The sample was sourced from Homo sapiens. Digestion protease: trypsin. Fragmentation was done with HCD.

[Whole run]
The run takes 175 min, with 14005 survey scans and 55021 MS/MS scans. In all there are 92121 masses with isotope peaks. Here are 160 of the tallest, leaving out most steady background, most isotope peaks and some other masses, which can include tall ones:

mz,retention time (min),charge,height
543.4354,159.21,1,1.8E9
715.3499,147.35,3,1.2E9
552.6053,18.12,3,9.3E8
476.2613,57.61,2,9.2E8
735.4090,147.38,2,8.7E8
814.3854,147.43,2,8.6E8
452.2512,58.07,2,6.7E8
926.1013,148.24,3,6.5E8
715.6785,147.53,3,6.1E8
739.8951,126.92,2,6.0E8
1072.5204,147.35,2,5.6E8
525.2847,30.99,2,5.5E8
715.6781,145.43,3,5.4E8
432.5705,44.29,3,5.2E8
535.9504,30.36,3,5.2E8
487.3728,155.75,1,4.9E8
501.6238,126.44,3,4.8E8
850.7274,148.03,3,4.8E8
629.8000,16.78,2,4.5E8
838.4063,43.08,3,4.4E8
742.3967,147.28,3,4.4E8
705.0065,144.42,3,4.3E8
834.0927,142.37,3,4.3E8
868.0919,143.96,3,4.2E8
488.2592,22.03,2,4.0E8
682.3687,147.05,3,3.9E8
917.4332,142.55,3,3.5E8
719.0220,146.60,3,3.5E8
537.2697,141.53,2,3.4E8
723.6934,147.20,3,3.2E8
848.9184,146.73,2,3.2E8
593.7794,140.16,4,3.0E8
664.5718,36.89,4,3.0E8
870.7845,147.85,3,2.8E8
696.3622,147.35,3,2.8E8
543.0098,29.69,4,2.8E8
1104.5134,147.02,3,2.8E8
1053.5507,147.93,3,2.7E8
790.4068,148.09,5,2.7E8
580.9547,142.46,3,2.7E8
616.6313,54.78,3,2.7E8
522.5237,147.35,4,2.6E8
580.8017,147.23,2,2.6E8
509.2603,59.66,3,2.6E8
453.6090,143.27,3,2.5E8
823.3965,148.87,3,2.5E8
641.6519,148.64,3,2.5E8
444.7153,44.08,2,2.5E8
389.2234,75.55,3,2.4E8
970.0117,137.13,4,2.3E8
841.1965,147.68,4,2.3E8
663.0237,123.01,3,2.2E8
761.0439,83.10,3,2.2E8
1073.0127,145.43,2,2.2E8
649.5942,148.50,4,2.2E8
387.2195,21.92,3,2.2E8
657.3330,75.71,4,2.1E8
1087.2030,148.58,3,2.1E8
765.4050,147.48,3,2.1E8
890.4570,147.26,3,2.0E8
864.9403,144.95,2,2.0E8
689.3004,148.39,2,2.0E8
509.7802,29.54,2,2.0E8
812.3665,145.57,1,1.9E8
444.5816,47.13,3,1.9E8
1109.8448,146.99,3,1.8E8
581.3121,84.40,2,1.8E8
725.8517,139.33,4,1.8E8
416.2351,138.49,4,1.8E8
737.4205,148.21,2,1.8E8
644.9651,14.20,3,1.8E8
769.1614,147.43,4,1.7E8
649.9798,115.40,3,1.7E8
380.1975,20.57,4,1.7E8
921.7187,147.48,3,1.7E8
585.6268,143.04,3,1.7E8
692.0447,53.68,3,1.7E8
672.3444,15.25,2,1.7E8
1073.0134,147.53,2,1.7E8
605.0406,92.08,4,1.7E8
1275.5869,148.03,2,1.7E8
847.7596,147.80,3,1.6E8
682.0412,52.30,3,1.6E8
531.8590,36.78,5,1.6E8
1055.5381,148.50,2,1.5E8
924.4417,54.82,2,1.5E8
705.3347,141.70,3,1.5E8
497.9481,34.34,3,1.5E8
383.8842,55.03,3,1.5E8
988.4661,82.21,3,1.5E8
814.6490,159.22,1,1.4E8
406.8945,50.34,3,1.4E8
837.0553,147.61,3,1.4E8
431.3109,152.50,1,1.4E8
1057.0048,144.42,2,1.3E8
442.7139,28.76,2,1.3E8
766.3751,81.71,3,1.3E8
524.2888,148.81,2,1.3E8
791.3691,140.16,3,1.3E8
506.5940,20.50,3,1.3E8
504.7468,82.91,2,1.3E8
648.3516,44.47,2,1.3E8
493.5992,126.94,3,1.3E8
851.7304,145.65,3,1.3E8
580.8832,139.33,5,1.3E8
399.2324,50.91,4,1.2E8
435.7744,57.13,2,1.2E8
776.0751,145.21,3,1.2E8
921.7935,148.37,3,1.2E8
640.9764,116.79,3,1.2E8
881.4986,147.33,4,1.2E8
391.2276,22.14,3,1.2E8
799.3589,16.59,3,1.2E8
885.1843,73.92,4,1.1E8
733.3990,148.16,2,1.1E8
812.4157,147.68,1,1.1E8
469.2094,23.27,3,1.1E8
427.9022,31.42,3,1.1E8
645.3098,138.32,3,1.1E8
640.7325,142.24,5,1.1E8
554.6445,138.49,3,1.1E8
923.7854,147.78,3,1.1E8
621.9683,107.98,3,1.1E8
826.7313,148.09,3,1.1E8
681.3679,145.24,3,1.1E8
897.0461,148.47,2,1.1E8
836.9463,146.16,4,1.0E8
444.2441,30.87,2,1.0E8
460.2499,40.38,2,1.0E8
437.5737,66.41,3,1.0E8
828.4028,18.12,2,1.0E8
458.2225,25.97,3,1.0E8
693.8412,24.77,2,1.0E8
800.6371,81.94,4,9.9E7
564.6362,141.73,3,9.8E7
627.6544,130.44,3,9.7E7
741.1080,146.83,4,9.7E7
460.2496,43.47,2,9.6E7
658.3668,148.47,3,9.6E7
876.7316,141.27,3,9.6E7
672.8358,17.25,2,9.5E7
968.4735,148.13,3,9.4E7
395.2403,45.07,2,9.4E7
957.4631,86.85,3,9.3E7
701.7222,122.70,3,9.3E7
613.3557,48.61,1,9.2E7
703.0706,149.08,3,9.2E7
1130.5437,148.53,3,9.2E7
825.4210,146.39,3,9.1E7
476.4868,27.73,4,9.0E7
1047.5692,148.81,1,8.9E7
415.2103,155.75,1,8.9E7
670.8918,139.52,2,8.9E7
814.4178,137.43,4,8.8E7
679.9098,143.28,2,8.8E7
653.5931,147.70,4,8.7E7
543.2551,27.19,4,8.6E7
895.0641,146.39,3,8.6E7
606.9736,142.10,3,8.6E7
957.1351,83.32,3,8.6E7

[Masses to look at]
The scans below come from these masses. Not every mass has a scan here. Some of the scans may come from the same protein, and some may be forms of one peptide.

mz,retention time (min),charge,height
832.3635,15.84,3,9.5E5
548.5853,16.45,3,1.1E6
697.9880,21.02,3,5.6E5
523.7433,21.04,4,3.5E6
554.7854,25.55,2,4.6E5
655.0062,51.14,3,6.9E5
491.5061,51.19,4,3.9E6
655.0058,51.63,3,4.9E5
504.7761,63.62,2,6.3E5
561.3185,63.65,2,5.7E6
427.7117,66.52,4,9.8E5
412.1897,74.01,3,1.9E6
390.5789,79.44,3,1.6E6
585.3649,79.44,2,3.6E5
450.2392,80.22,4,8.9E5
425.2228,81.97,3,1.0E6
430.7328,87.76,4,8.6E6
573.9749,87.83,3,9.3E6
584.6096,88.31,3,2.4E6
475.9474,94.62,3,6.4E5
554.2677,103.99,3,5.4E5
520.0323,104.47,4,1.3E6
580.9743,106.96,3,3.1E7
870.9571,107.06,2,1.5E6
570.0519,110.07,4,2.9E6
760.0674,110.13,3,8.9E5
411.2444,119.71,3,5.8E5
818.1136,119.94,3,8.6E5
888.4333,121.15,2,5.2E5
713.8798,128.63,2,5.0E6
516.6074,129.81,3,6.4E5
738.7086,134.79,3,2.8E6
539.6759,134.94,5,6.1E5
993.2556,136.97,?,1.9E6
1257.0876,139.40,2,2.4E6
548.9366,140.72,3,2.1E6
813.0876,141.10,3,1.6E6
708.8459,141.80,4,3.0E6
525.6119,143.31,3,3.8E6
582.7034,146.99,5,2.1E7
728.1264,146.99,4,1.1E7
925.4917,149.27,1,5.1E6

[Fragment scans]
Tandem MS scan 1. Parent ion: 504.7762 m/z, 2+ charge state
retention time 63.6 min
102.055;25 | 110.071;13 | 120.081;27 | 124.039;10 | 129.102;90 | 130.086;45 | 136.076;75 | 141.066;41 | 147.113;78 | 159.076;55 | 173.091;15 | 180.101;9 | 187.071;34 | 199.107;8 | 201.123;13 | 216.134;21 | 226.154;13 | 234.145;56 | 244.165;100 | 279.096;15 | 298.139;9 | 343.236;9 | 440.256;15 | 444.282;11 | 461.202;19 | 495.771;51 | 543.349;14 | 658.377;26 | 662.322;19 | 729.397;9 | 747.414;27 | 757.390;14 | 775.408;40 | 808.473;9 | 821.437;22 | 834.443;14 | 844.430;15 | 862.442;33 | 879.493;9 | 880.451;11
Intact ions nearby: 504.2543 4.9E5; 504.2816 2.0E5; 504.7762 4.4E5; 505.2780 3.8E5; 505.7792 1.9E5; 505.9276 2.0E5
Fragment matches: 102.055 (a1), 120.081 (immonium F), 129.102 (y1-H2O), 130.086 (y1-NH3), 141.066 (int AS-H2O), 147.113 (y1), 159.076 (int AS), 173.091 (a2), 201.123 (int SL), 216.134 (y2-H2O), 234.145 (y2), 440.256 (y8^2), 495.771 (parent-H2O^2), 662.322 (b6), 747.414 (a7), 775.408 (b7), 808.473 (y7), 834.443 (a8), 844.430 (b8-H2O), 862.442 (b8)
Hits:
1) EAFRASLSK: secure

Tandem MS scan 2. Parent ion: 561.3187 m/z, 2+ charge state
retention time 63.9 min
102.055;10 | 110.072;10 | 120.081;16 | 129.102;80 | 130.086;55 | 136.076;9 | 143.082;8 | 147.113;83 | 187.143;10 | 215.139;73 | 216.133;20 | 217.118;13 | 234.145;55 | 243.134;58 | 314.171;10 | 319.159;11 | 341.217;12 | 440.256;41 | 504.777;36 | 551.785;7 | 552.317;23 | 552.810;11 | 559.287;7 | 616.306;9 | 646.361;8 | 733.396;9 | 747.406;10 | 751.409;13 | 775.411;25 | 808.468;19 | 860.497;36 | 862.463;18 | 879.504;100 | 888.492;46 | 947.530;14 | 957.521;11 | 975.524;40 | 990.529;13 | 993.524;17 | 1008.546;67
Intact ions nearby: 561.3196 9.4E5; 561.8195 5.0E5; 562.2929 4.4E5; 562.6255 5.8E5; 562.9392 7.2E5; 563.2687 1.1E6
Against scan 1, the neutral mass is about 113.09 Da heavier. The peaks in common include that scan's y1, y2, y7 and y8^2. Shifted by that mass: that scan's b6 to 775.411 (b7 here), b7 to 888.492 (b8 here), b8 to 975.524 (b9 here).
Fragment matches: 102.055 (immonium E), 120.081 (immonium F), 129.102 (y1-H2O), 130.086 (y1-NH3), 147.113 (y1), 215.139 (a2), 216.133 (y2-H2O), 217.118 (y2-NH3), 234.145 (y2), 243.134 (b2), 314.171 (b3), 440.256 (y8^2), 504.777 (y9^2), 552.317 (parent-H2O^2), 552.810 (parent-NH3^2), 775.411 (b7), 808.468 (y7), 860.497 (a8), 879.504 (y8), 888.492 (b8), 947.530 (a9), 957.521 (b9-H2O), 975.524 (b9), 990.529 (y9-H2O), 1008.546 (y9)
Hits:
1) IEAFRASLSK: secure

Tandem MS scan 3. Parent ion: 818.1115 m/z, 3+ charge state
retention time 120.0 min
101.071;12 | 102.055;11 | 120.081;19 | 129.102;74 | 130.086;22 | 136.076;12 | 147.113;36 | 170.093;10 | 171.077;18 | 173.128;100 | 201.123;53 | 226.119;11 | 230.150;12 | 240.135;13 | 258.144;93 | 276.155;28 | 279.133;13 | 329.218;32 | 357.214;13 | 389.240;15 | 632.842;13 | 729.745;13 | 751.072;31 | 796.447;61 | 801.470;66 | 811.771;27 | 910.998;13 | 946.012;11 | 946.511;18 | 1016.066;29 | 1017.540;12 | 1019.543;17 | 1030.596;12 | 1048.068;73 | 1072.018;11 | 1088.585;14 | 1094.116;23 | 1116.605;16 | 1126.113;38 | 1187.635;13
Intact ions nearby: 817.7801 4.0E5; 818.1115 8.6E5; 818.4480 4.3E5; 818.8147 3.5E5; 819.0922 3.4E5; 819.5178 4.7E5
Fragment matches: 101.071 (immonium Q), 102.055 (immonium E), 120.081 (immonium F), 129.102 (y1-H2O), 130.086 (y1-NH3), 147.113 (y1), 173.128 (a2), 201.123 (b2), 230.150 (a3), 240.135 (b3-H2O), 258.144 (b3), 276.155 (y2), 329.218 (a4), 357.214 (b4), 389.240 (y3), 632.842 (y11^2), 751.072 (y21^3), 796.447 (parent-CH4SO^3), 801.470 (y7), 811.771 (parent-H2O^3), 946.012 (y17^2), 946.511 (y17^2 iso1), 1016.066 (y19-CH4SO^2), 1017.540 (b10), 1019.543 (y18^2), 1030.596 (y9), 1048.068 (y19^2), 1088.585 (b21^2), 1116.605 (b11), 1126.113 (y21^2), 1187.635 (b12)
Hits:
1) SLGVGFATRQVASM[+15.9949]TKPTTIIEK as its M+1 isotope: secure

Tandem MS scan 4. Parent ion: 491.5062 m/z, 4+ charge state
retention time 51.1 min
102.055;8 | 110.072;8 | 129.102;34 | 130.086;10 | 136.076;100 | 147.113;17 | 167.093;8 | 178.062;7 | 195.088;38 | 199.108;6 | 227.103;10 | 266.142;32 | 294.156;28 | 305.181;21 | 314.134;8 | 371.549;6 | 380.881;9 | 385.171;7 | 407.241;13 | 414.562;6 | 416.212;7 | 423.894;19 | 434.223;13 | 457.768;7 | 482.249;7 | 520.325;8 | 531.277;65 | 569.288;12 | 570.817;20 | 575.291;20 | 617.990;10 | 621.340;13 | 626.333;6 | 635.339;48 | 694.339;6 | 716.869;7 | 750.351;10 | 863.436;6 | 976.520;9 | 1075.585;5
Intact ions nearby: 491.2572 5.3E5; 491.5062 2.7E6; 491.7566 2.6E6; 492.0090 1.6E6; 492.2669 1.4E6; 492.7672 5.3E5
Fragment matches: 102.055 (immonium E), 110.072 (immonium H), 129.102 (y1-H2O), 130.086 (y1-NH3), 136.076 (immonium Y), 147.113 (y1), 167.093 (a2), 195.088 (b2), 199.108 (int TP), 227.103 (int PE), 266.142 (y5^2), 294.156 (b3), 305.181 (y3), 314.134 (int PES), 380.881 (b10^3), 385.171 (int PESA), 407.241 (b4), 416.212 (y4-H2O), 423.894 (b11^3), 434.223 (y4), 457.768 (b8^2), 520.325 (b5), 531.277 (y5), 570.817 (b10^2), 626.333 (b11-H2O^2), 635.339 (b11^2), 694.339 (y6), 716.869 (b12^2)
Hits:
1) GHVLLHRTPEEYPESAK: secure

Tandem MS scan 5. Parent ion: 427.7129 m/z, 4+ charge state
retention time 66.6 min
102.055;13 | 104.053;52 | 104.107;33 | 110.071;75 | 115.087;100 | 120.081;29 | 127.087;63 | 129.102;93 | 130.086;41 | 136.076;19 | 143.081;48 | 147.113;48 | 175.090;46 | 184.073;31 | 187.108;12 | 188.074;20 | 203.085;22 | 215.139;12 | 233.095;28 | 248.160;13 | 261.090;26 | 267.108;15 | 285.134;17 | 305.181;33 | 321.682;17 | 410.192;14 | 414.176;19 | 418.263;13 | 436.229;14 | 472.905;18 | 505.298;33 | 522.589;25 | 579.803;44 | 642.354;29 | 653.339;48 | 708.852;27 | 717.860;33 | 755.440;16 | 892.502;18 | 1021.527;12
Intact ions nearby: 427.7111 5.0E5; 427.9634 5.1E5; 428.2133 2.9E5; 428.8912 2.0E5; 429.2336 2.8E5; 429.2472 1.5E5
Fragment matches: 102.055 (immonium E), 104.053 (immonium M), 110.071 (immonium H), 115.087 (a2), 120.081 (immonium F), 129.102 (y1-H2O), 130.086 (y1-NH3), 143.081 (b2), 147.113 (y1), 175.090 (int AM-CO), 203.085 (int AM), 233.095 (int ME-CO), 248.160 (y2), 261.090 (int ME), 267.108 (int HE), 285.134 (int FH), 305.181 (y3), 321.682 (y6^2), 414.176 (int EFH), 418.263 (y4), 505.298 (y5), 522.589 (y13^3), 579.803 (y10^2), 642.354 (y6), 653.339 (y11^2), 708.852 (y12-H2O^2), 717.860 (y12^2), 755.440 (y7), 892.502 (y8)
Hits:
1) AAMEFHEHLHSIGTK: secure

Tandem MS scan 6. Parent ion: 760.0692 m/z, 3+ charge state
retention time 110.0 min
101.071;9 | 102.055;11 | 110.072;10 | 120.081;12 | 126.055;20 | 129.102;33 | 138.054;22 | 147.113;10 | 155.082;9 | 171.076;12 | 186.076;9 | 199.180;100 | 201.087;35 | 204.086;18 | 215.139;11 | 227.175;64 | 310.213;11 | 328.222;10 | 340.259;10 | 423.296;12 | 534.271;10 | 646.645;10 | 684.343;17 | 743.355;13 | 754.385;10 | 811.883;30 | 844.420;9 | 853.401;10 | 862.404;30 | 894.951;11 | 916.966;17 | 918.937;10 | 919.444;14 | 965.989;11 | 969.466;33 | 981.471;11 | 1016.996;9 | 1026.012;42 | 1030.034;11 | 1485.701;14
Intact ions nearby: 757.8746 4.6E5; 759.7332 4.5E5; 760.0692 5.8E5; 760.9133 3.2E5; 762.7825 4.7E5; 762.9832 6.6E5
Fragment matches: 102.055 (immonium E), 110.072 (immonium H), 199.180 (a2), 201.087 (y2-H2O), 215.139 (int LT), 227.175 (b2), 310.213 (int ILT-H2O), 328.222 (int ILT), 340.259 (b3), 423.296 (b4-H2O), 646.645 (y17^3), 684.343 (y18^3), 743.355 (y13^2), 811.883 (y14^2), 853.401 (y15-H2O^2), 862.404 (y15^2), 918.937 (y16^2), 919.444 (y16^2 iso1), 965.989 (b17^2), 969.466 (y17^2), 1016.996 (y18-H2O^2), 1026.012 (y18^2), 1030.034 (b18^2), 1485.701 (y13)
Hits:
1) LILTLTHGTAVC[+57.0215]TRTYEKEA as its M+1 isotope: probable

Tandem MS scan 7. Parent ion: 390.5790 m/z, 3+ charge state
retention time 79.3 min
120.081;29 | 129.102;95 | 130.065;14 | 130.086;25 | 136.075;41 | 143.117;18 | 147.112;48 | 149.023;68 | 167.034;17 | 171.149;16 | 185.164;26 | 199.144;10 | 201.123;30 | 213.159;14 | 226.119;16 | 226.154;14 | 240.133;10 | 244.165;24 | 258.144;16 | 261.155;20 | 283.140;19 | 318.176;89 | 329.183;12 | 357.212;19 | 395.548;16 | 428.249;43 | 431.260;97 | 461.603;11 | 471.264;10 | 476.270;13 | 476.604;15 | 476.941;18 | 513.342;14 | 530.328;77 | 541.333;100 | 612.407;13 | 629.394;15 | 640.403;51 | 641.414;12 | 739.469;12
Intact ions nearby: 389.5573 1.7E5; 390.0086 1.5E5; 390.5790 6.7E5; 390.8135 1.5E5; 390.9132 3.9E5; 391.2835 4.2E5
Fragment matches: 129.102 (y1-H2O), 130.086 (y1-NH3), 147.112 (y1), 171.149 (int VV-CO), 185.164 (int IV-CO), 199.144 (int VV), 213.159 (int IV), 240.133 (b2-H2O), 258.144 (b2), 261.155 (y2), 318.176 (y3), 357.212 (b3), 428.249 (b4), 431.260 (y4), 513.342 (a5), 530.328 (y5), 541.333 (b5), 612.407 (a6), 629.394 (y6), 640.403 (b6), 739.469 (b7)
Hits:
1) KEVAIVVLGNK: secure

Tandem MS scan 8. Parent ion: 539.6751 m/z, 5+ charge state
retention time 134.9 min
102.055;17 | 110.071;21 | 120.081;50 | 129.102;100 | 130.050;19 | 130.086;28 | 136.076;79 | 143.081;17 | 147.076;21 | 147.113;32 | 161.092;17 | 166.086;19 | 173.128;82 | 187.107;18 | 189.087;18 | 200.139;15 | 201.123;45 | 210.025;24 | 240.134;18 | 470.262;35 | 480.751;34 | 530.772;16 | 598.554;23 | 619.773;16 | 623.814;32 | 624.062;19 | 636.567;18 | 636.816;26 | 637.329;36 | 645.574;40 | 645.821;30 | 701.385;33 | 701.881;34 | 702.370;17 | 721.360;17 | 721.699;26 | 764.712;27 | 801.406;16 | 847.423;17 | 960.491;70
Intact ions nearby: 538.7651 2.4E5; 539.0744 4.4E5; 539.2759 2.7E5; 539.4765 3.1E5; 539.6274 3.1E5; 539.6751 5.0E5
Fragment matches: 102.055 (immonium E), 110.071 (immonium H), 120.081 (immonium F), 129.102 (y1-H2O), 130.086 (y1-NH3), 136.076 (immonium Y), 147.076 (y2-NH3^2), 147.113 (y1), 161.092 (int ST-CO), 173.128 (a2), 189.087 (int ST), 201.123 (b2), 480.751 (y7^2), 637.329 (y10^2), 701.385 (y11^2), 701.881 (y11^2 iso1), 721.360 (y17^3), 721.699 (y17^3 iso1), 847.423 (y13^2), 960.491 (y7)
Hits:
1) LSTVEHMTVYEKEAIPSRFYYK as its M+3 isotope: probable

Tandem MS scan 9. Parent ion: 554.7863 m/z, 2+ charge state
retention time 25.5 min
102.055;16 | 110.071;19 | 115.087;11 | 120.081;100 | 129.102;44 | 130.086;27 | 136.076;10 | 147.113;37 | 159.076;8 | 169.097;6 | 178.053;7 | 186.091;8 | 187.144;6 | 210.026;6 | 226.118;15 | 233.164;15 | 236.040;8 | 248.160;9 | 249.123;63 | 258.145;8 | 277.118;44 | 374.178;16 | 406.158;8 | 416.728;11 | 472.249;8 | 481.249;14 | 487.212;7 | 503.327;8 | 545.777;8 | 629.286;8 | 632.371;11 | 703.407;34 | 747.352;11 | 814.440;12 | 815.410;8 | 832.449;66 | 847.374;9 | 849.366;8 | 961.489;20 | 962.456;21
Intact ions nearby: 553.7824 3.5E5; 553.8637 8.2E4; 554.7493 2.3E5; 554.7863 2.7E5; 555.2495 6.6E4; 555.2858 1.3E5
Fragment matches: 102.055 (immonium E), 120.081 (immonium F), 129.102 (y1-H2O), 130.086 (y1-NH3), 147.113 (y1), 249.123 (a2), 277.118 (b2), 406.158 (b3), 416.728 (y7^2), 472.249 (y8-H2O^2), 481.249 (y8^2), 503.327 (y4), 545.777 (parent-H2O^2), 632.371 (y5), 703.407 (y6), 814.440 (y7-H2O), 832.449 (y7), 849.366 (b7), 961.489 (y8), 962.456 (b8)
Hits:
1) FEEAERSLK: secure

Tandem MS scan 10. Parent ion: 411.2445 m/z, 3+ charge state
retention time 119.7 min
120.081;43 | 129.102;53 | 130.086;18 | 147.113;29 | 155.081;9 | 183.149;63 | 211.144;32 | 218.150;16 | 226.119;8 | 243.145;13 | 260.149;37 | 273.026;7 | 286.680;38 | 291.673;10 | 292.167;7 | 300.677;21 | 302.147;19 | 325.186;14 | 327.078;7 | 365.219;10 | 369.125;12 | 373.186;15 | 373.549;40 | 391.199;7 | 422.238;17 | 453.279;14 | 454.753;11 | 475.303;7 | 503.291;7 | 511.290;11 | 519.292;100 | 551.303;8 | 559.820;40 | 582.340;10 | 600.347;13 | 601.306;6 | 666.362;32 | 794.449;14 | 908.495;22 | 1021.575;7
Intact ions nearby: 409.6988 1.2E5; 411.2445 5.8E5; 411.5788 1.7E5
Fragment matches: 120.081 (immonium F), 129.102 (y1-H2O), 130.086 (y1-NH3), 147.113 (y1), 155.081 (int PG), 183.149 (a2), 211.144 (b2), 218.150 (y2), 243.145 (int NK), 260.149 (y5^2), 302.147 (int FPG), 325.186 (int PLN), 365.219 (y3), 373.186 (int PGFA), 373.549 (y10^3), 422.238 (y4), 453.279 (int PLNK), 454.753 (y8^2), 511.290 (y9^2), 519.292 (y5), 551.303 (y10-NH3^2), 559.820 (y10^2), 600.347 (int PLNKF), 666.362 (y6), 794.449 (y7), 908.495 (y8), 1021.575 (y9)
Hits:
1) IPLNKFPGFAK: secure

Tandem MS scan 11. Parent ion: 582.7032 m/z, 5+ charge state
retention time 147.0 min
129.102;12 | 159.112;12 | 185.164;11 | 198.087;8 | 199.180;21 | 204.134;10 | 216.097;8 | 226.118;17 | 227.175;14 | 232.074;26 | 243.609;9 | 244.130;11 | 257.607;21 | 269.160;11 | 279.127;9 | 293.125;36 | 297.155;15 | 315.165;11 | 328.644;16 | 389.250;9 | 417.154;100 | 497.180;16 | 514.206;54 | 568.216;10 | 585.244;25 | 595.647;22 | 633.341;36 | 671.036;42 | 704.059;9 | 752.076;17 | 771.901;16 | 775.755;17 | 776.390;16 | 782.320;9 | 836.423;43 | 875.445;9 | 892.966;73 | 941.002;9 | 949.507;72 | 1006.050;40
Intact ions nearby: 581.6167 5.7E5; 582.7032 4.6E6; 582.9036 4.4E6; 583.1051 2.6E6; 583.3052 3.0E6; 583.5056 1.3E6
Fragment matches: 129.102 (y1-H2O), 198.087 (int AGS-H2O), 199.180 (int IL-CO), 204.134 (y2), 216.097 (int AGS), 226.118 (int GSV-H2O), 227.175 (int IL), 232.074 (b2), 244.130 (int GSV), 297.155 (int PAAG), 315.165 (y6-H2O^2), 389.250 (y4), 417.154 (b4), 497.180 (b5-NH3), 514.206 (b5), 568.216 (b6-NH3), 585.244 (b6), 595.647 (y15^3), 633.341 (y16^3), 671.036 (y17^3), 704.059 (y18^3), 752.076 (y20^3), 771.901 (y13^2), 775.755 (y21^3), 782.320 (b9-H2O), 836.423 (y14^2), 875.445 (y8), 892.966 (y15^2), 949.507 (b18^2), 1006.050 (y17^2)
Hits:
1) AC[+57.0215]ANPAAGSVILLENLRFHVEEEGKGK: secure

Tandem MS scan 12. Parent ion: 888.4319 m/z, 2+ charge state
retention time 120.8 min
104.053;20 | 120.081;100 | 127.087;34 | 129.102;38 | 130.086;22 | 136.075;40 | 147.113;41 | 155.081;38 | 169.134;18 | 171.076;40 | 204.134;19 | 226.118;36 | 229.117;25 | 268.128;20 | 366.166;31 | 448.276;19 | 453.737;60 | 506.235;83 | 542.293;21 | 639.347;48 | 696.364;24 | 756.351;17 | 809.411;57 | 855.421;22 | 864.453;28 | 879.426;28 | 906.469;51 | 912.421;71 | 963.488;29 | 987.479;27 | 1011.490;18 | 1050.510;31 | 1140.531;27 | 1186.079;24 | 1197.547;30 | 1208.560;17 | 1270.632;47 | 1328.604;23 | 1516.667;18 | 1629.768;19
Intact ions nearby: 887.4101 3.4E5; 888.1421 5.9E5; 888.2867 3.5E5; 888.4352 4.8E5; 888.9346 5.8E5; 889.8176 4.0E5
Fragment matches: 104.053 (immonium M), 129.102 (y1-H2O), 130.086 (y1-NH3), 136.075 (immonium Y), 147.113 (y1), 448.276 (y4), 506.235 (b4), 864.453 (y8), 879.426 (parent-H2O^2), 912.421 (b8), 1011.490 (b9), 1140.531 (b10), 1197.547 (b11), 1270.632 (y12), 1328.604 (b12), 1516.667 (b14), 1629.768 (b15)
Hits:
1) [+42.0106]-SYGRPPPDVEGMTSLK: secure

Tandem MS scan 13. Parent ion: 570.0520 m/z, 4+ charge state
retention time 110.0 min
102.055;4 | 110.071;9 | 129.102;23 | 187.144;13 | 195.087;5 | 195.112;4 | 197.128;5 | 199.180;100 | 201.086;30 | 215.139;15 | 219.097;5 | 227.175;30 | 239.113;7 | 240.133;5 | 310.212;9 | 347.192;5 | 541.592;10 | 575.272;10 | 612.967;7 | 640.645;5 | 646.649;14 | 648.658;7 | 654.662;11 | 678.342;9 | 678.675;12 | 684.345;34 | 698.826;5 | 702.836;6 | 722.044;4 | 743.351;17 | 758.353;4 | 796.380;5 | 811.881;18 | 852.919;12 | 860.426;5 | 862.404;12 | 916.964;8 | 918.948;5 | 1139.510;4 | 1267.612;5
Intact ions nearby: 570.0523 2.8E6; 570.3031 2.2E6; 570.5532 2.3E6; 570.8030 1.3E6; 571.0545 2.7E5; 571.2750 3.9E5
Fragment matches: 102.055 (immonium E), 110.071 (immonium H), 187.144 (int LT-CO), 195.087 (int HG), 197.128 (int LT-H2O), 199.180 (a2), 201.086 (y2-H2O), 215.139 (int LT), 219.097 (y2), 227.175 (b2), 239.113 (int TH), 347.192 (y3), 541.592 (y14^3), 575.272 (y15^3), 612.967 (y16^3), 646.649 (y17^3), 684.345 (y18^3), 722.044 (y19^3), 743.351 (y13^2), 811.881 (y14^2), 862.404 (y15^2), 918.948 (y16^2), 1139.510 (y9-H2O)
Hits:
1) LILTLTHGTAVC[+57.0215]TRTYEKEA: probable

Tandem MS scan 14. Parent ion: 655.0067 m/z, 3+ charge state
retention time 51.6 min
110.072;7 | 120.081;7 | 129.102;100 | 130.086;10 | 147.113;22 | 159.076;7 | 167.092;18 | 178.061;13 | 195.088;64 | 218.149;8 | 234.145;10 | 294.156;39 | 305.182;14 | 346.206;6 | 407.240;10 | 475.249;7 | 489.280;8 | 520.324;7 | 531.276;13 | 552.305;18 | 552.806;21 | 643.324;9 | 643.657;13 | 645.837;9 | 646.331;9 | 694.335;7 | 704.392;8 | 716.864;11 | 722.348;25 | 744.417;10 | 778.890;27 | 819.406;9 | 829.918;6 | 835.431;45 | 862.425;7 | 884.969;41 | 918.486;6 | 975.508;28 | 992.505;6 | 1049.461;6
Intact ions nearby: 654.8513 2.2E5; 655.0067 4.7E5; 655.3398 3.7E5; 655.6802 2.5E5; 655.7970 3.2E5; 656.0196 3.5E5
Same neutral mass as scan 4, at another charge. Recurring here: scan 4's b3, b4, b5, b12^2, y1, y3, y5 and y6.
Fragment matches: 110.072 (immonium H), 129.102 (y1-H2O), 130.086 (y1-NH3), 147.113 (y1), 159.076 (int SA), 167.092 (a2), 195.088 (b2), 218.149 (y2), 294.156 (b3), 305.182 (y3), 407.240 (b4), 520.324 (b5), 531.276 (y5), 694.335 (y6), 716.864 (b12^2), 722.348 (y12^2), 778.890 (y13^2), 829.918 (b14^2), 835.431 (y14^2), 884.969 (y15^2)
Hits:
1) GHVLLHRTPEEYPESAK: secure
Probable second peptide in the scan: GFKGVDAQGTLSK/2 at m/z 654.35, with 234.145 (y2), 489.280 (b5), 704.392 (y7), 918.486 (y9), 975.508 (y10)

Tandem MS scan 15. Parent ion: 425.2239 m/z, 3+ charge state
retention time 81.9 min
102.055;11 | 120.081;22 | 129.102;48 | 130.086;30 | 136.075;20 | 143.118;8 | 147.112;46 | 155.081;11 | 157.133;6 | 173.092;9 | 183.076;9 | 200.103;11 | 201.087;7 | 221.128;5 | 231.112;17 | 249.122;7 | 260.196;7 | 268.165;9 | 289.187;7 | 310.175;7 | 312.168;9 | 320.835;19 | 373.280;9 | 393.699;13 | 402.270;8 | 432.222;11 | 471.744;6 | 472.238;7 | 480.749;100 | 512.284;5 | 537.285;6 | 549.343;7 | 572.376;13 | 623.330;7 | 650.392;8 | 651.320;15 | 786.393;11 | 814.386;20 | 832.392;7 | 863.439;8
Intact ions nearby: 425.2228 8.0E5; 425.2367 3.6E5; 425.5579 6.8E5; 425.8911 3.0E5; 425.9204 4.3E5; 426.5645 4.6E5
Fragment matches: 102.055 (a1), 120.081 (immonium F), 129.102 (y1-H2O), 130.086 (y1-NH3), 136.075 (immonium Y), 147.112 (y1), 173.092 (a2), 183.076 (b2-H2O), 201.087 (b2), 310.175 (y2), 320.835 (y7^3), 432.222 (y6^2), 471.744 (y7-H2O^2), 472.238 (y7-NH3^2), 480.749 (y7^2), 651.320 (int PSRFY), 814.386 (int PSRFYY), 863.439 (y6)
Hits:
1) EAIPSRFYYK: secure

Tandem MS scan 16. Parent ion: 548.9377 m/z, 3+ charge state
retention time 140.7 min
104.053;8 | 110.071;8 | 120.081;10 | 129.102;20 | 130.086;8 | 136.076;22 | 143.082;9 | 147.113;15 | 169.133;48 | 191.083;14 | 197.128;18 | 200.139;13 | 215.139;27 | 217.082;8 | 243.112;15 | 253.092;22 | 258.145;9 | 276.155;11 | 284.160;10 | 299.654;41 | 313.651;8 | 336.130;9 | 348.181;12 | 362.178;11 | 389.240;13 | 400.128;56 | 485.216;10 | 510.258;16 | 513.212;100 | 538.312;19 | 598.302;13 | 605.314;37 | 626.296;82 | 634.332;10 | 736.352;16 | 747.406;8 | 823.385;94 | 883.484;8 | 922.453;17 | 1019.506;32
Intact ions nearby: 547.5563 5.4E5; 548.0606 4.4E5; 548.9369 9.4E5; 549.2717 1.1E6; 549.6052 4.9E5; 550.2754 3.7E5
Fragment matches: 104.053 (immonium M), 110.071 (immonium H), 129.102 (y1-H2O), 130.086 (y1-NH3), 147.113 (y1), 169.133 (int PV-CO), 197.128 (int PV), 217.082 (int SE), 253.092 (b2), 258.145 (y2-H2O), 276.155 (y2), 284.160 (int PVS), 313.651 (b5^2), 336.130 (b3-CH4SO), 362.178 (b6^2), 389.240 (y3), 400.128 (b3), 485.216 (a4), 510.258 (y9^2), 513.212 (b4), 598.302 (a5), 605.314 (y5), 626.296 (b5), 736.352 (y6), 823.385 (y7), 922.453 (y8), 1019.506 (y9)
Hits:
1) DHM[+15.9949]LIPVSMSELEK: secure

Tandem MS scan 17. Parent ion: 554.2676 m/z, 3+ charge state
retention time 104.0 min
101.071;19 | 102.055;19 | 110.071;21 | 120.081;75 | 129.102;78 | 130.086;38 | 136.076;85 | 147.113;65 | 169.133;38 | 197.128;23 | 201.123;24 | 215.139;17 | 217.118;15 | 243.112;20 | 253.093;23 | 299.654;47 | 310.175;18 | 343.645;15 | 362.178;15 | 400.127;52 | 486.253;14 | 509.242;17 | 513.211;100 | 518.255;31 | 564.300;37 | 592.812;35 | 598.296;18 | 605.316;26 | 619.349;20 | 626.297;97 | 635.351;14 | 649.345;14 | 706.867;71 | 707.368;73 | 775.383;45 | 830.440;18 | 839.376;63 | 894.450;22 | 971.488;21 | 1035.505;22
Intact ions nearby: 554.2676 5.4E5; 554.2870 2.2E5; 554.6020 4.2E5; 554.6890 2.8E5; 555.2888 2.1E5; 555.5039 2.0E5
Against scan 16, the neutral mass is about 15.99 Da heavier. Shared peaks include that scan's b2, b3, b4, b5, b6^2, y1 and y5. Moved by the same mass, divided by the ion's charge: that scan's y7 to 839.376, y9 to 1035.505, y9^2 to 518.255.
Fragment matches: 102.055 (immonium E), 110.071 (immonium H), 129.102 (y1-H2O), 130.086 (y1-NH3), 147.113 (y1), 253.093 (b2), 362.178 (b6^2), 400.127 (b3), 486.253 (y9-CH4SO^2), 509.242 (y9-H2O^2), 513.211 (b4), 518.255 (y9^2), 605.316 (y5), 626.297 (b5), 775.383 (y7-CH4SO), 839.376 (y7), 1035.505 (y9)
Hits:
1) DHM[+15.9949]LIPVSM[+15.9949]SELEK: secure

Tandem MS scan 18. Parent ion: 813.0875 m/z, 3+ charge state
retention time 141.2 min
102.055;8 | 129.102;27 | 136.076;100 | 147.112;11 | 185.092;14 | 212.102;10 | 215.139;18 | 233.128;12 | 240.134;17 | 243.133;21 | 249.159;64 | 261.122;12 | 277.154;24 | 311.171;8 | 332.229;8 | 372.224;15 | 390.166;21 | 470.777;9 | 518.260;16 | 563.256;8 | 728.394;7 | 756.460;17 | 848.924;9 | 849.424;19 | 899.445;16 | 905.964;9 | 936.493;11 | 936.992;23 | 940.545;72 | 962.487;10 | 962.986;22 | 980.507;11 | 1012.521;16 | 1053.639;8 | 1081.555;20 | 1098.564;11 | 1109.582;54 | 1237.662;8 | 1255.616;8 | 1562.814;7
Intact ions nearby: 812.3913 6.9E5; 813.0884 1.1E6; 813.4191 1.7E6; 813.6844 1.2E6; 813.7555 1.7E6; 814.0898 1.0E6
Fragment matches: 102.055 (immonium E), 129.102 (y1-H2O), 136.076 (immonium Y), 147.112 (y1), 185.092 (int SP), 212.102 (int PN), 249.159 (a2), 277.154 (b2), 311.171 (int PNV), 332.229 (y3), 470.777 (y9^2), 756.460 (y7), 936.493 (y17^2), 936.992 (y17^2 iso1), 940.545 (y9), 1053.639 (y10)
Hits:
1) LYTTSPNVEESYLPSPDVLKGK: probable

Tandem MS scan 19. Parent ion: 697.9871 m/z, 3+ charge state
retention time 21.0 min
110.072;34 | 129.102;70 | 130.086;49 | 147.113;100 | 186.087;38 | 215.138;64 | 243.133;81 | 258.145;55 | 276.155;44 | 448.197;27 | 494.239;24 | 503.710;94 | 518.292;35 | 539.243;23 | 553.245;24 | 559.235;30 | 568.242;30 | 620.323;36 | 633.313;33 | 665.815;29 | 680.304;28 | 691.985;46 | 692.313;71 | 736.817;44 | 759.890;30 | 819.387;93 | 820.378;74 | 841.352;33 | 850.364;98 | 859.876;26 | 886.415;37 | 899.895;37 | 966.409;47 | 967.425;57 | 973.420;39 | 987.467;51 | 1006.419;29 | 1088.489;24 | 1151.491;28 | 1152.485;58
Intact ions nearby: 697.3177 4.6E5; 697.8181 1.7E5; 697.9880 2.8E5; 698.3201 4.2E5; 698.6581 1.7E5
Fragment matches: 110.072 (immonium H), 129.102 (y1-H2O), 130.086 (y1-NH3), 147.113 (y1), 258.145 (y2-H2O), 276.155 (y2), 494.239 (y9^2), 503.710 (b8^2), 553.245 (b9^2), 620.323 (y6), 691.985 (parent-H2O^3), 692.313 (parent-NH3^3), 736.817 (b12^2), 850.364 (b15-H2O^2), 886.415 (y8), 899.895 (b16-H2O^2), 973.420 (b17^2), 987.467 (y9), 1006.419 (b8)
Hits:
1) SHRSYSC[+57.0215]QVTHEGSTVEK: probable

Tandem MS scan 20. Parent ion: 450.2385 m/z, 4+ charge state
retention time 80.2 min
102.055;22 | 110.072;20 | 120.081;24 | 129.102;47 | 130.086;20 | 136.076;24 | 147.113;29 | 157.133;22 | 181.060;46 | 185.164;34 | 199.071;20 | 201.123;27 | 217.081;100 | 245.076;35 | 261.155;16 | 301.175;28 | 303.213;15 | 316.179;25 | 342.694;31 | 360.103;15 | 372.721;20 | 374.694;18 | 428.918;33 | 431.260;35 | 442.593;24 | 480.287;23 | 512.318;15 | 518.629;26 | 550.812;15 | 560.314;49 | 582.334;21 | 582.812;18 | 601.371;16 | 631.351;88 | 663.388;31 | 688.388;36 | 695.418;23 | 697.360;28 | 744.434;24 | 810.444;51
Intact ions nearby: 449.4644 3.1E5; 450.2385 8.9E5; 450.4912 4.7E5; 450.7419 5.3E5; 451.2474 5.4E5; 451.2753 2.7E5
Fragment matches: 102.055 (immonium E), 129.102 (y1-H2O), 130.086 (y1-NH3), 147.113 (y1), 217.081 (a2), 245.076 (b2), 303.213 (y2), 316.179 (y5^2), 360.103 (b3), 372.721 (y6^2), 442.593 (y12^3), 480.287 (y13^3), 518.629 (y14^3), 560.314 (y4), 631.351 (y5), 663.388 (y12^2), 744.434 (y6)
Hits:
1) DEDLARPSGLLAQERK: probable

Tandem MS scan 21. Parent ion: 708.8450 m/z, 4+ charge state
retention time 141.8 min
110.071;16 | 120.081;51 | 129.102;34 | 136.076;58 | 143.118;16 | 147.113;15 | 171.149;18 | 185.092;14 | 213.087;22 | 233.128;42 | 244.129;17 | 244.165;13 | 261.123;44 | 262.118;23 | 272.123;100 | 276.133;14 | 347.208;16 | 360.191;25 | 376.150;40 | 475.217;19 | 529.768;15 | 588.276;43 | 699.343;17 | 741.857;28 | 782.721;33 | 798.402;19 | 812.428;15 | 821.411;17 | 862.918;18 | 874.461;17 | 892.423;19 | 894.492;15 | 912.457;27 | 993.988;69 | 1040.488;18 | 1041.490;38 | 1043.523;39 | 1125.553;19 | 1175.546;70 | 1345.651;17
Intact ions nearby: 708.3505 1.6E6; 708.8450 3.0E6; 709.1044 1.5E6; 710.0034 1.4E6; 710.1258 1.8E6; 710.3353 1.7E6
Fragment matches: 110.071 (immonium H), 129.102 (y1-H2O), 136.076 (immonium Y), 147.113 (y1), 185.092 (int DP-CO), 213.087 (int DP), 233.128 (int PY-CO), 244.129 (a3), 261.123 (int PY), 272.123 (b3), 360.191 (int PYV), 376.150 (int DPY), 475.217 (int VDPY), 588.276 (y10^2), 741.857 (y13^2), 782.721 (y20^3), 798.402 (y14^2), 862.918 (y15^2), 892.423 (y7), 912.457 (y16^2), 993.988 (y17^2), 1041.490 (b19-H2O^2), 1043.523 (y18^2), 1175.546 (y10), 1345.651 (y12)
Hits:
1) GDVVDPYVYVEIHGIPADC[+57.0215]AEQRTK as its M+1 isotope: secure

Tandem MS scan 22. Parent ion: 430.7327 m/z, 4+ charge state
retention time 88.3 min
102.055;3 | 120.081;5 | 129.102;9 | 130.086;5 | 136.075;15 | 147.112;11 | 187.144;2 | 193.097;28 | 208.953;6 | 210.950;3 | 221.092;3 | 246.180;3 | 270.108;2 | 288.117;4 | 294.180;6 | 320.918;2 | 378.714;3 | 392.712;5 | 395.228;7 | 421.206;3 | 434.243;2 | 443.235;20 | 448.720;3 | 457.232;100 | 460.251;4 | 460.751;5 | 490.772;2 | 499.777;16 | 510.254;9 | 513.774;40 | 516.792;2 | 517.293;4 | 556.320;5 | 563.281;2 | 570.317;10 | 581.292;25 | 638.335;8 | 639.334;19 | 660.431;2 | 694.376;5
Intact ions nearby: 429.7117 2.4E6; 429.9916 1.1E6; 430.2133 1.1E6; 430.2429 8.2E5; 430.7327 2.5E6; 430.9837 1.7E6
Fragment matches: 102.055 (immonium E), 120.081 (immonium F), 129.102 (y1-H2O), 130.086 (y1-NH3), 147.112 (y1), 270.108 (int ADT-H2O), 288.117 (int ADT), 294.180 (y2), 392.712 (b7^2), 395.228 (y3), 448.720 (b8-NH3^2), 457.232 (b8^2), 510.254 (y4), 513.774 (b9^2), 563.281 (y5-H2O), 570.317 (b10^2), 581.292 (y5), 639.334 (b5-NH3), 694.376 (y6)
Hits:
1) RTNQRGAEILADTFK: secure

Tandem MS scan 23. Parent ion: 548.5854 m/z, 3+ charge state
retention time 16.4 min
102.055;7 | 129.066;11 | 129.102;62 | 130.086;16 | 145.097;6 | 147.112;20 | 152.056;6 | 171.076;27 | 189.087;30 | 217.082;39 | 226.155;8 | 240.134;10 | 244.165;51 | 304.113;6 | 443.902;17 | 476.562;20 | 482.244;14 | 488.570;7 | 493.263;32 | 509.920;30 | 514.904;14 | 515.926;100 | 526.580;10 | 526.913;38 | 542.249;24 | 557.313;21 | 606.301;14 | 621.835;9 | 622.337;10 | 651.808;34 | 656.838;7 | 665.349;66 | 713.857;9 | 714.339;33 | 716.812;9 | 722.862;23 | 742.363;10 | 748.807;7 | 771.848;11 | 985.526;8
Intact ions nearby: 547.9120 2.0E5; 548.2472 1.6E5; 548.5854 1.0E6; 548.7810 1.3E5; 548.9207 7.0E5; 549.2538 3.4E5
Fragment matches: 102.055 (immonium E), 129.102 (y1-H2O), 130.086 (y1-NH3), 147.112 (y1), 189.087 (a2), 217.082 (b2), 226.155 (y2-H2O), 244.165 (y2), 304.113 (b3), 476.562 (y12^3), 493.263 (y9-H3PO4^2), 514.904 (y13^3), 515.926 (parent-H3PO4^3), 542.249 (y9^2), 557.313 (y10-H3PO4^2), 606.301 (y10^2), 621.835 (y11-H3PO4^2), 622.337 (y11-H3PO4^2 iso1), 651.808 (b12-H3PO4^2), 665.349 (y12-H3PO4^2), 714.339 (y12^2), 722.862 (y13-H3PO4^2), 771.848 (y13^2), 985.526 (y9-H3PO4)
Hits:
1) TDSEKPFRGSQS[+79.9663]PK: favoured
2) TDSEKPFRGS[+79.9663]QSPK: outside chance

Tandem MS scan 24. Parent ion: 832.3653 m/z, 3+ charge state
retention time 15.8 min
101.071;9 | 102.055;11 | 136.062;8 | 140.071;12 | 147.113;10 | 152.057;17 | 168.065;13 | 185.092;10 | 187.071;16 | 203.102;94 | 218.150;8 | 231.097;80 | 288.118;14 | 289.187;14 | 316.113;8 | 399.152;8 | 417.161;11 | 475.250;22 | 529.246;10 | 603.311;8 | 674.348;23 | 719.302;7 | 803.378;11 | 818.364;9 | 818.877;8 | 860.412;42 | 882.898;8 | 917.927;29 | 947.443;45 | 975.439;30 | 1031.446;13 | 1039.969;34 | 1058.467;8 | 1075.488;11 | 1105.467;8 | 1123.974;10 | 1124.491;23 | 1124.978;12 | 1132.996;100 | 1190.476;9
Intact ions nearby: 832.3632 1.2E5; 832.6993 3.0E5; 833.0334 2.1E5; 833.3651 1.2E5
Fragment matches: 101.071 (immonium Q), 102.055 (immonium E), 147.113 (y1), 187.071 (int EG), 203.102 (a2), 218.150 (y2), 231.097 (b2), 288.118 (b3), 289.187 (y3), 316.113 (int EGE), 399.152 (b4-H2O), 417.161 (b4), 475.250 (y5), 529.246 (y11-H2O^2), 603.311 (y6), 674.348 (y7), 860.412 (y9), 917.927 (y18^2), 947.443 (y10), 975.439 (y19^2), 1031.446 (y20-NH3^2), 1039.969 (y20^2), 1058.467 (y11-NH3), 1075.488 (y11), 1124.491 (y22-NH3^2), 1132.996 (y22^2)
Hits:
1) TEGEEDAQRSSTEQSGEAQGEAAK: secure

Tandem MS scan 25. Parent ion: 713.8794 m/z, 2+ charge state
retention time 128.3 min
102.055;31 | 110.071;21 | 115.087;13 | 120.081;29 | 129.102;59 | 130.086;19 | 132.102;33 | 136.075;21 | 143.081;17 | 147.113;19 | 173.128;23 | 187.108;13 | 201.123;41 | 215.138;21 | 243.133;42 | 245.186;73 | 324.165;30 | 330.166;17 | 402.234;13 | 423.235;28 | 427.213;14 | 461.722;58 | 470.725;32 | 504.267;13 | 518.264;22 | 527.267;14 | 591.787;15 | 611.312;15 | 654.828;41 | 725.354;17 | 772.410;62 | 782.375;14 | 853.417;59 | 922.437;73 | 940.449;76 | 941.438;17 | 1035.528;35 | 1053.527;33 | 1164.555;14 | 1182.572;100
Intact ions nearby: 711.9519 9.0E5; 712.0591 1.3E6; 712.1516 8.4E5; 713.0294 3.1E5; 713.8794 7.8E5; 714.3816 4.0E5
Fragment matches: 102.055 (immonium E), 110.071 (immonium H), 132.102 (y1), 173.128 (int SL-CO), 187.108 (b2), 201.123 (int SL), 215.138 (int LE-CO), 243.133 (int LE), 245.186 (y2), 324.165 (b3), 330.166 (int SLE), 423.235 (b4), 427.213 (b10^2), 461.722 (b11-H2O^2), 470.725 (b11^2), 518.264 (b12-H2O^2), 527.267 (b12^2), 591.787 (b13^2), 611.312 (b6), 725.354 (b8), 782.375 (b9), 853.417 (b10), 922.437 (b11-H2O), 940.449 (b11), 1035.528 (b12-H2O), 1053.527 (b12), 1164.555 (b13-H2O), 1182.572 (b13)
Hits:
1) VSHVSTGGGASLELL: secure

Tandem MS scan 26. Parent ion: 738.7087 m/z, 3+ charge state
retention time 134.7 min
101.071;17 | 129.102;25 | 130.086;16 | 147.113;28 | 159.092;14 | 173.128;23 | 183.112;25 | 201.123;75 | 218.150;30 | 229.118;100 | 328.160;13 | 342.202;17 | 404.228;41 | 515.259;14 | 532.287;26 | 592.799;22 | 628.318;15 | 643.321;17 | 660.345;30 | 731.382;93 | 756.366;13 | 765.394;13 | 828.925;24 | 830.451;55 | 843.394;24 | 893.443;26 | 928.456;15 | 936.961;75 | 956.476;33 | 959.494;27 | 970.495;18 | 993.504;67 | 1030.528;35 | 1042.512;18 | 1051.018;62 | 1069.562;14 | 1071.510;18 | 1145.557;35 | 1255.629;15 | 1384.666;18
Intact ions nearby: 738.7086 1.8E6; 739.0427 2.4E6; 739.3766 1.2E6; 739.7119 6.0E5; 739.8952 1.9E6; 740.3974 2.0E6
Fragment matches: 101.071 (immonium Q), 129.102 (y1-H2O), 130.086 (y1-NH3), 147.113 (y1), 159.092 (immonium W), 201.123 (a2), 218.150 (y2), 229.118 (b2), 328.160 (int AQQ), 342.202 (b3), 404.228 (y3), 515.259 (y4-NH3), 532.287 (y4), 592.799 (b10^2), 628.318 (b11^2), 643.321 (y5-NH3), 660.345 (y5), 731.382 (y6), 828.925 (y14^2), 830.451 (y7), 893.443 (y15^2), 928.456 (y16-NH3^2), 936.961 (y16^2), 959.494 (y8), 970.495 (b8), 993.504 (y17^2), 1030.528 (y9), 1042.512 (y18-NH3^2), 1051.018 (y18^2), 1069.562 (b9), 1145.557 (y10), 1255.629 (b11), 1384.666 (b12)
Hits:
1) IDLSEQRQVDAEVAQQWAK: secure

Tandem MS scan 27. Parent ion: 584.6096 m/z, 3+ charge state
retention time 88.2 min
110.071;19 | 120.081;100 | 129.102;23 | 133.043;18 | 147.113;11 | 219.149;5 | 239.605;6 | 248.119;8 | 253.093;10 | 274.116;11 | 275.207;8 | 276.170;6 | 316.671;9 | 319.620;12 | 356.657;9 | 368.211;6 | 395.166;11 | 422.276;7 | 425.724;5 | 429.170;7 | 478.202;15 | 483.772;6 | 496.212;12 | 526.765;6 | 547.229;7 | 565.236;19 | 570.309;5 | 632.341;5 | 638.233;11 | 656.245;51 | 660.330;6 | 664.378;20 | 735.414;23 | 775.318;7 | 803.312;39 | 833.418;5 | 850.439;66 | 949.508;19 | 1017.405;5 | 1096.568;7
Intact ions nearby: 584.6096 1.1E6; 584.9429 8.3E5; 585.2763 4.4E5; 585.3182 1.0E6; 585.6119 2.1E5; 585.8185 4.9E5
Fragment matches: 110.071 (immonium H), 120.081 (immonium F), 129.102 (y1-H2O), 133.043 (immonium C(cam)), 147.113 (y1), 239.605 (b5-H2O^2), 253.093 (b2), 275.207 (y2), 276.170 (int FK), 319.620 (b6-H2O^2), 368.211 (y7^2), 395.166 (b4), 422.276 (y3), 425.724 (y8^2), 478.202 (b5-H2O), 496.212 (b5), 638.233 (b6-H2O), 656.245 (b6), 664.378 (y6), 735.414 (y7), 775.318 (a7), 803.312 (b7), 833.418 (y8-NH3), 850.439 (y8), 949.508 (y9), 1017.405 (b9), 1096.568 (y10)
Hits:
1) HDAATC[+57.0215]FVDAGNAFKK: secure

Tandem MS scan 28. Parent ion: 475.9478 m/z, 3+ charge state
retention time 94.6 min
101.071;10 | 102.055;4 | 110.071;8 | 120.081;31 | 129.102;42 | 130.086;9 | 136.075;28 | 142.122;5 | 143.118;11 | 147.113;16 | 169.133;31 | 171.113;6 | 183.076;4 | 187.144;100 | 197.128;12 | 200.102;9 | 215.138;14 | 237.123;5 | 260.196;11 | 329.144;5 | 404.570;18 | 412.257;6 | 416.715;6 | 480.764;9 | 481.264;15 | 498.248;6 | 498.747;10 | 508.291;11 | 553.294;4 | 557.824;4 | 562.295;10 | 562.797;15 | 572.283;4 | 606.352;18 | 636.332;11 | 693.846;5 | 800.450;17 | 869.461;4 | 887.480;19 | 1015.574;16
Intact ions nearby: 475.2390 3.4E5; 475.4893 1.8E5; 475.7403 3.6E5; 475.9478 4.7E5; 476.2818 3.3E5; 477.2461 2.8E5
Fragment matches: 102.055 (immonium E), 129.102 (y1-H2O), 130.086 (y1-NH3), 147.113 (y1), 187.144 (a2), 197.128 (b2-H2O), 215.138 (b2), 260.196 (y2), 404.570 (y11^3), 412.257 (int PVKS), 508.291 (y9^2), 557.824 (y10^2), 606.352 (y11^2), 800.450 (y7), 887.480 (y8), 1015.574 (y9)
Hits:
1) TIPVKSPNLSEIK: secure

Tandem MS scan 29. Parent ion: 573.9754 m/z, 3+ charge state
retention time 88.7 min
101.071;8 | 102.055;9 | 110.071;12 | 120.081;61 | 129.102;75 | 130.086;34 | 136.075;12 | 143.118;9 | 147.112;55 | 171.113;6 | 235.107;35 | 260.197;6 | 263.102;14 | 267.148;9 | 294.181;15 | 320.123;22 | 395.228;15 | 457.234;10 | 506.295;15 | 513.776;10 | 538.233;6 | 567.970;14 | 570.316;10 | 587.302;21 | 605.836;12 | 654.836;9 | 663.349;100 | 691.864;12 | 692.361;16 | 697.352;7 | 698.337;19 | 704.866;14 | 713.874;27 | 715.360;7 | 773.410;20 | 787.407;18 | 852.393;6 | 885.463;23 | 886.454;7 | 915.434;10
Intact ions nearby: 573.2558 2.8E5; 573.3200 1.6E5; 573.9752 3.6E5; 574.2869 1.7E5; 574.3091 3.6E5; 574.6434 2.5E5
Same neutral mass as scan 22, at another charge and at about the same time. Shared peaks include scan 22's b8^2, b9^2, b10^2, y1, y2 and y3.
Fragment matches: 101.071 (immonium Q), 102.055 (immonium E), 120.081 (immonium F), 129.102 (y1-H2O), 130.086 (y1-NH3), 147.112 (y1), 294.181 (y2), 395.228 (y3), 457.234 (b8^2), 513.776 (b9^2), 567.970 (parent-H2O^3), 570.316 (b10^2), 605.836 (b11^2), 654.836 (b12-NH3^2), 663.349 (b12^2), 704.866 (b13-H2O^2), 713.874 (b13^2), 773.410 (y14-H2O^2), 787.407 (b14^2)
Hits:
1) RTNQRGAEILADTFK: secure

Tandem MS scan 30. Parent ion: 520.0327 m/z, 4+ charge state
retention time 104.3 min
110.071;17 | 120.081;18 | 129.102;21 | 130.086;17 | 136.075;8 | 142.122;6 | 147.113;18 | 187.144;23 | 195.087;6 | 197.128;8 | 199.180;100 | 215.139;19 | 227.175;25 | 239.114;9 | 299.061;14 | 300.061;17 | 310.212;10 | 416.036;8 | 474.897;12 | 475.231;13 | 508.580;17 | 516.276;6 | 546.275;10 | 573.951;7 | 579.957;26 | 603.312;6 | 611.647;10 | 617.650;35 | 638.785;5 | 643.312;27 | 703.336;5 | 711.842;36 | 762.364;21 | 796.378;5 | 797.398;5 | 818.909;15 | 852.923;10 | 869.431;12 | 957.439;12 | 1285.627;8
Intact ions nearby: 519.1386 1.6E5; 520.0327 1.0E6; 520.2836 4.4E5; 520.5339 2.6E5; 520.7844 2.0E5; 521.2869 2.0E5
Relative to scan 13, this peptide measures about 200.08 Da lighter. Recurring here: scan 13's b2. Shifted by that mass, divided by the ion's charge: scan 13's y3 to 147.113 (y1 here), y13^2 to 643.312 (y11^2 here), y14^2 to 711.842 (y12^2 here), y14^3 to 474.897 (y12^3 here), y15^2 to 762.364 (y13^2 here).
Fragment matches: 110.071 (immonium H), 129.102 (y1-H2O), 130.086 (y1-NH3), 136.075 (immonium Y), 147.113 (y1), 187.144 (int LT-CO), 195.087 (int HG), 197.128 (int LT-H2O), 199.180 (a2), 215.139 (int LT), 227.175 (b2), 239.114 (int TH), 474.897 (y12^3), 475.231 (y12^3 iso1), 508.580 (y13^3), 546.275 (y14^3), 579.957 (y15^3), 617.650 (y16^3), 643.312 (y11^2), 711.842 (y12^2), 762.364 (y13^2), 818.909 (y14^2), 869.431 (y15^2), 957.439 (y7), 1285.627 (y11)
Hits:
1) LILTLTHGTAVC[+57.0215]TRTYEK: probable

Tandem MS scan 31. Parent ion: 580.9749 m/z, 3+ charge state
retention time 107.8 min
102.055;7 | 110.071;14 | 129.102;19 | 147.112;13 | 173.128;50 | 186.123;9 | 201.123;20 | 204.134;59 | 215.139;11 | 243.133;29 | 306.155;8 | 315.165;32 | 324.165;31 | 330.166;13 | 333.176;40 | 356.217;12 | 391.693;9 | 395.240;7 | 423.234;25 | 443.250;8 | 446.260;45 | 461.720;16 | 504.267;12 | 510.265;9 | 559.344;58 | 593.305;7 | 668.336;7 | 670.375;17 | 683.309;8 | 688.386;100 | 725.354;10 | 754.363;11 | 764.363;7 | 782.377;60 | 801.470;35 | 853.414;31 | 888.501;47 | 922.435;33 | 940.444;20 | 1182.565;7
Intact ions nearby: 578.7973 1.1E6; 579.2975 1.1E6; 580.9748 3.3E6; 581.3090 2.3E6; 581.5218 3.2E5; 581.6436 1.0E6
Relative to scan 25, the neutral mass is about 314.16 Da heavier. Shared peaks include that scan's b3, b4, b8, b9, b10, b11 and b13. Shifted by that mass: that scan's y1 to 446.260 (y4 here), y2 to 559.344 (y5 here).
Fragment matches: 102.055 (immonium E), 110.071 (immonium H), 129.102 (y1-H2O), 147.112 (y1), 173.128 (int SL-CO), 186.123 (y2-H2O), 201.123 (int SL), 204.134 (y2), 215.139 (int LE-CO), 243.133 (int LE), 306.155 (b3-H2O), 315.165 (y3-H2O), 324.165 (b3), 330.166 (int SLE), 333.176 (y3), 356.217 (int LEL), 391.693 (b9^2), 395.240 (a4), 423.234 (b4), 443.250 (int SLEL), 446.260 (y4), 461.720 (b11-H2O^2), 510.265 (b5), 559.344 (y5), 593.305 (b6-H2O), 668.336 (b7), 670.375 (y6-H2O), 688.386 (y6), 725.354 (b8), 764.363 (b9-H2O), 782.377 (b9), 801.470 (y7), 853.414 (b10), 888.501 (y8), 922.435 (b11-H2O), 940.444 (b11), 1182.565 (b13)
Hits:
1) VSHVSTGGGASLELLEGK: secure

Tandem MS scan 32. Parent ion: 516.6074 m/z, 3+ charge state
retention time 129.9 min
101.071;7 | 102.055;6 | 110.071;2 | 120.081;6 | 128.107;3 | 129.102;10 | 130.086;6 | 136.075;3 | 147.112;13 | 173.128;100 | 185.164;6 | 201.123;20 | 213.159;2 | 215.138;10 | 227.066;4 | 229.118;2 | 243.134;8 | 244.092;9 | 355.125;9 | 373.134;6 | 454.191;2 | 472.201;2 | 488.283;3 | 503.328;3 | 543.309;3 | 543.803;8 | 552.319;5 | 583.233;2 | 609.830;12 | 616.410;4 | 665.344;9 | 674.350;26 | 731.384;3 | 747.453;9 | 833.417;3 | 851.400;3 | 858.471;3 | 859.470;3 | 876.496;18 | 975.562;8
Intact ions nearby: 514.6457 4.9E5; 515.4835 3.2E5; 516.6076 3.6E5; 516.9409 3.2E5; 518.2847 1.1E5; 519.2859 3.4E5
Fragment matches: 101.071 (immonium Q), 102.055 (immonium E), 129.102 (y1-H2O), 130.086 (y1-NH3), 147.112 (y1), 173.128 (a2), 201.123 (b2), 215.138 (int LE-CO), 229.118 (int VE), 243.134 (int LE), 244.092 (int DQ), 355.125 (int EDQ-H2O), 373.134 (int EDQ), 472.201 (int EDQV), 488.283 (y8^2), 503.328 (y4), 543.309 (y9-H2O^2), 543.803 (y9-NH3^2), 552.319 (y9^2), 609.830 (y10^2), 616.410 (y5), 665.344 (y11-H2O^2), 674.350 (y11^2), 747.453 (y6), 859.470 (y7-NH3), 876.496 (y7), 975.562 (y8)
Hits:
1) SLEDQVEMLRTVK: secure

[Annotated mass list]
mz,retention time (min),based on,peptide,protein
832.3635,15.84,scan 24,TEGEEDAQRSSTEQSGEAQGEAAK,PKIA
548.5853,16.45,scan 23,TDSEKPFRGSQS[+79.9663]PK (site uncertain),THRAP3
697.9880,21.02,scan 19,SHRSYSC[+57.0215]QVTHEGSTVEK,Immunoglobulin lambda-1 light chain (P0DOX8) (or a close relative)
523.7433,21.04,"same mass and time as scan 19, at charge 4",SHRSYSC[+57.0215]QVTHEGSTVEK,Immunoglobulin lambda-1 light chain (P0DOX8) (or a close relative)
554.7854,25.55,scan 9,FEEAERSLK,PRKCSH
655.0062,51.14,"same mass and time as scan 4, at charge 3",GHVLLHRTPEEYPESAK,DDAH1
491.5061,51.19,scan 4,GHVLLHRTPEEYPESAK,DDAH1
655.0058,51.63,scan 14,GHVLLHRTPEEYPESAK,DDAH1
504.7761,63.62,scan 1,EAFRASLSK,PGK1 (or a close relative)
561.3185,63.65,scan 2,IEAFRASLSK,PGK1 (or a close relative)
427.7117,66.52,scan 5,AAMEFHEHLHSIGTK,PLCL2
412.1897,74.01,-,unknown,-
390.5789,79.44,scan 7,KEVAIVVLGNK,NKIRAS1
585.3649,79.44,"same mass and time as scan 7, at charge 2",KEVAIVVLGNK,NKIRAS1
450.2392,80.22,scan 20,DEDLARPSGLLAQERK,THRAP3
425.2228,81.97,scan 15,EAIPSRFYYK,ENPP6
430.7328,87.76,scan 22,RTNQRGAEILADTFK,DDAH1
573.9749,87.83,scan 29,RTNQRGAEILADTFK,DDAH1
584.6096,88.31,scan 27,HDAATC[+57.0215]FVDAGNAFKK,NAPA
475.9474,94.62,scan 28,TIPVKSPNLSEIK,PEAK1
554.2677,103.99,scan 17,DHM[+15.9949]LIPVSM[+15.9949]SELEK,DDAH1
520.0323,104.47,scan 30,LILTLTHGTAVC[+57.0215]TRTYEK,FABP3
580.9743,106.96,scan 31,VSHVSTGGGASLELLEGK,PGK1 (or a close relative)
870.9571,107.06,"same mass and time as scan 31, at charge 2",VSHVSTGGGASLELLEGK,PGK1 (or a close relative)
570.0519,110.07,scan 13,LILTLTHGTAVC[+57.0215]TRTYEKEA,FABP3
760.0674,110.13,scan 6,LILTLTHGTAVC[+57.0215]TRTYEKEA as its M+1 isotope,FABP3
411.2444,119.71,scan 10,IPLNKFPGFAK,SNX9
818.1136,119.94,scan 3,SLGVGFATRQVASM[+15.9949]TKPTTIIEK as its M+1 isotope,FABP3
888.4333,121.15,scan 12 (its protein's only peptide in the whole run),[+42.0106]-SYGRPPPDVEGMTSLK,SRSF2 (rests on one peptide)
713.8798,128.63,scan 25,VSHVSTGGGASLELL,PGK1 (or a close relative)
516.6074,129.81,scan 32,SLEDQVEMLRTVK,PRKCSH
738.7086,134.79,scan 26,IDLSEQRQVDAEVAQQWAK,NKIRAS1
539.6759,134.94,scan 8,LSTVEHMTVYEKEAIPSRFYYK as its M+3 isotope,ENPP6
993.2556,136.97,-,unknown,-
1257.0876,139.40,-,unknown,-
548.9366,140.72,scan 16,DHM[+15.9949]LIPVSMSELEK,DDAH1
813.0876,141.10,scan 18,LYTTSPNVEESYLPSPDVLKGK,PLCL2
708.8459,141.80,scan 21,GDVVDPYVYVEIHGIPADC[+57.0215]AEQRTK as its M+1 isotope,PLCL2
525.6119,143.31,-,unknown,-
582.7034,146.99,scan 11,AC[+57.0215]ANPAAGSVILLENLRFHVEEEGKGK,PGK1
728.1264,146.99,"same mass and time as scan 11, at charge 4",AC[+57.0215]ANPAAGSVILLENLRFHVEEEGKGK,PGK1
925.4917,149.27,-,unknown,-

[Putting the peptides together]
- Scans 1, 2, 11, 25 and 31: 5 peptides of Phosphoglycerate kinase 1 (PGK1, P00558). These scans cover residues 107-133, 147-156 and 389-406 of its 417 residues. 4 of the peptides could also come from a close relative.
- Scans 3, 6, 13 and 30: 3 peptides of Fatty acid-binding protein, heart (FABP3, P05413). These scans cover residues 23-45 and 114-133 of its 133 residues.
- Scans 4, 14, 16, 17, 22 and 29: 3 peptides of N(G),N(G)-dimethylarginine dimethylaminohydrolase 1 (DDAH1, O94760). These scans cover residues 145-159, 231-247 and 254-267 of its 285 residues.
- Scans 5, 18 and 21: 3 peptides of Inactive phospholipase C-like protein 2 (PLCL2, Q9UPR0). These scans cover residues 543-564, 776-800 and 1031-1045 of its 1127 residues.
- Scans 7 and 26: 2 peptides of NF-kappa-B inhibitor-interacting Ras-like protein 1 (NKIRAS1, Q9NYS0). These scans cover residues 111-140 of its 192 residues.
- Scans 8 and 15: 2 peptides of Glycerophosphocholine cholinephosphodiesterase ENPP6 (ENPP6, Q6UWR7). These scans cover residues 290-311 of its 440 residues.
- Scans 9 and 32: 2 peptides of Glucosidase 2 subunit beta (PRKCSH, P14314). These scans cover residues 168-180 and 377-385 of its 528 residues.
- Scans 20 and 23: 2 peptides of Thyroid hormone receptor-associated protein 3 (THRAP3, Q9Y2W1). These scans cover residues 397-410 and 577-592 of its 955 residues.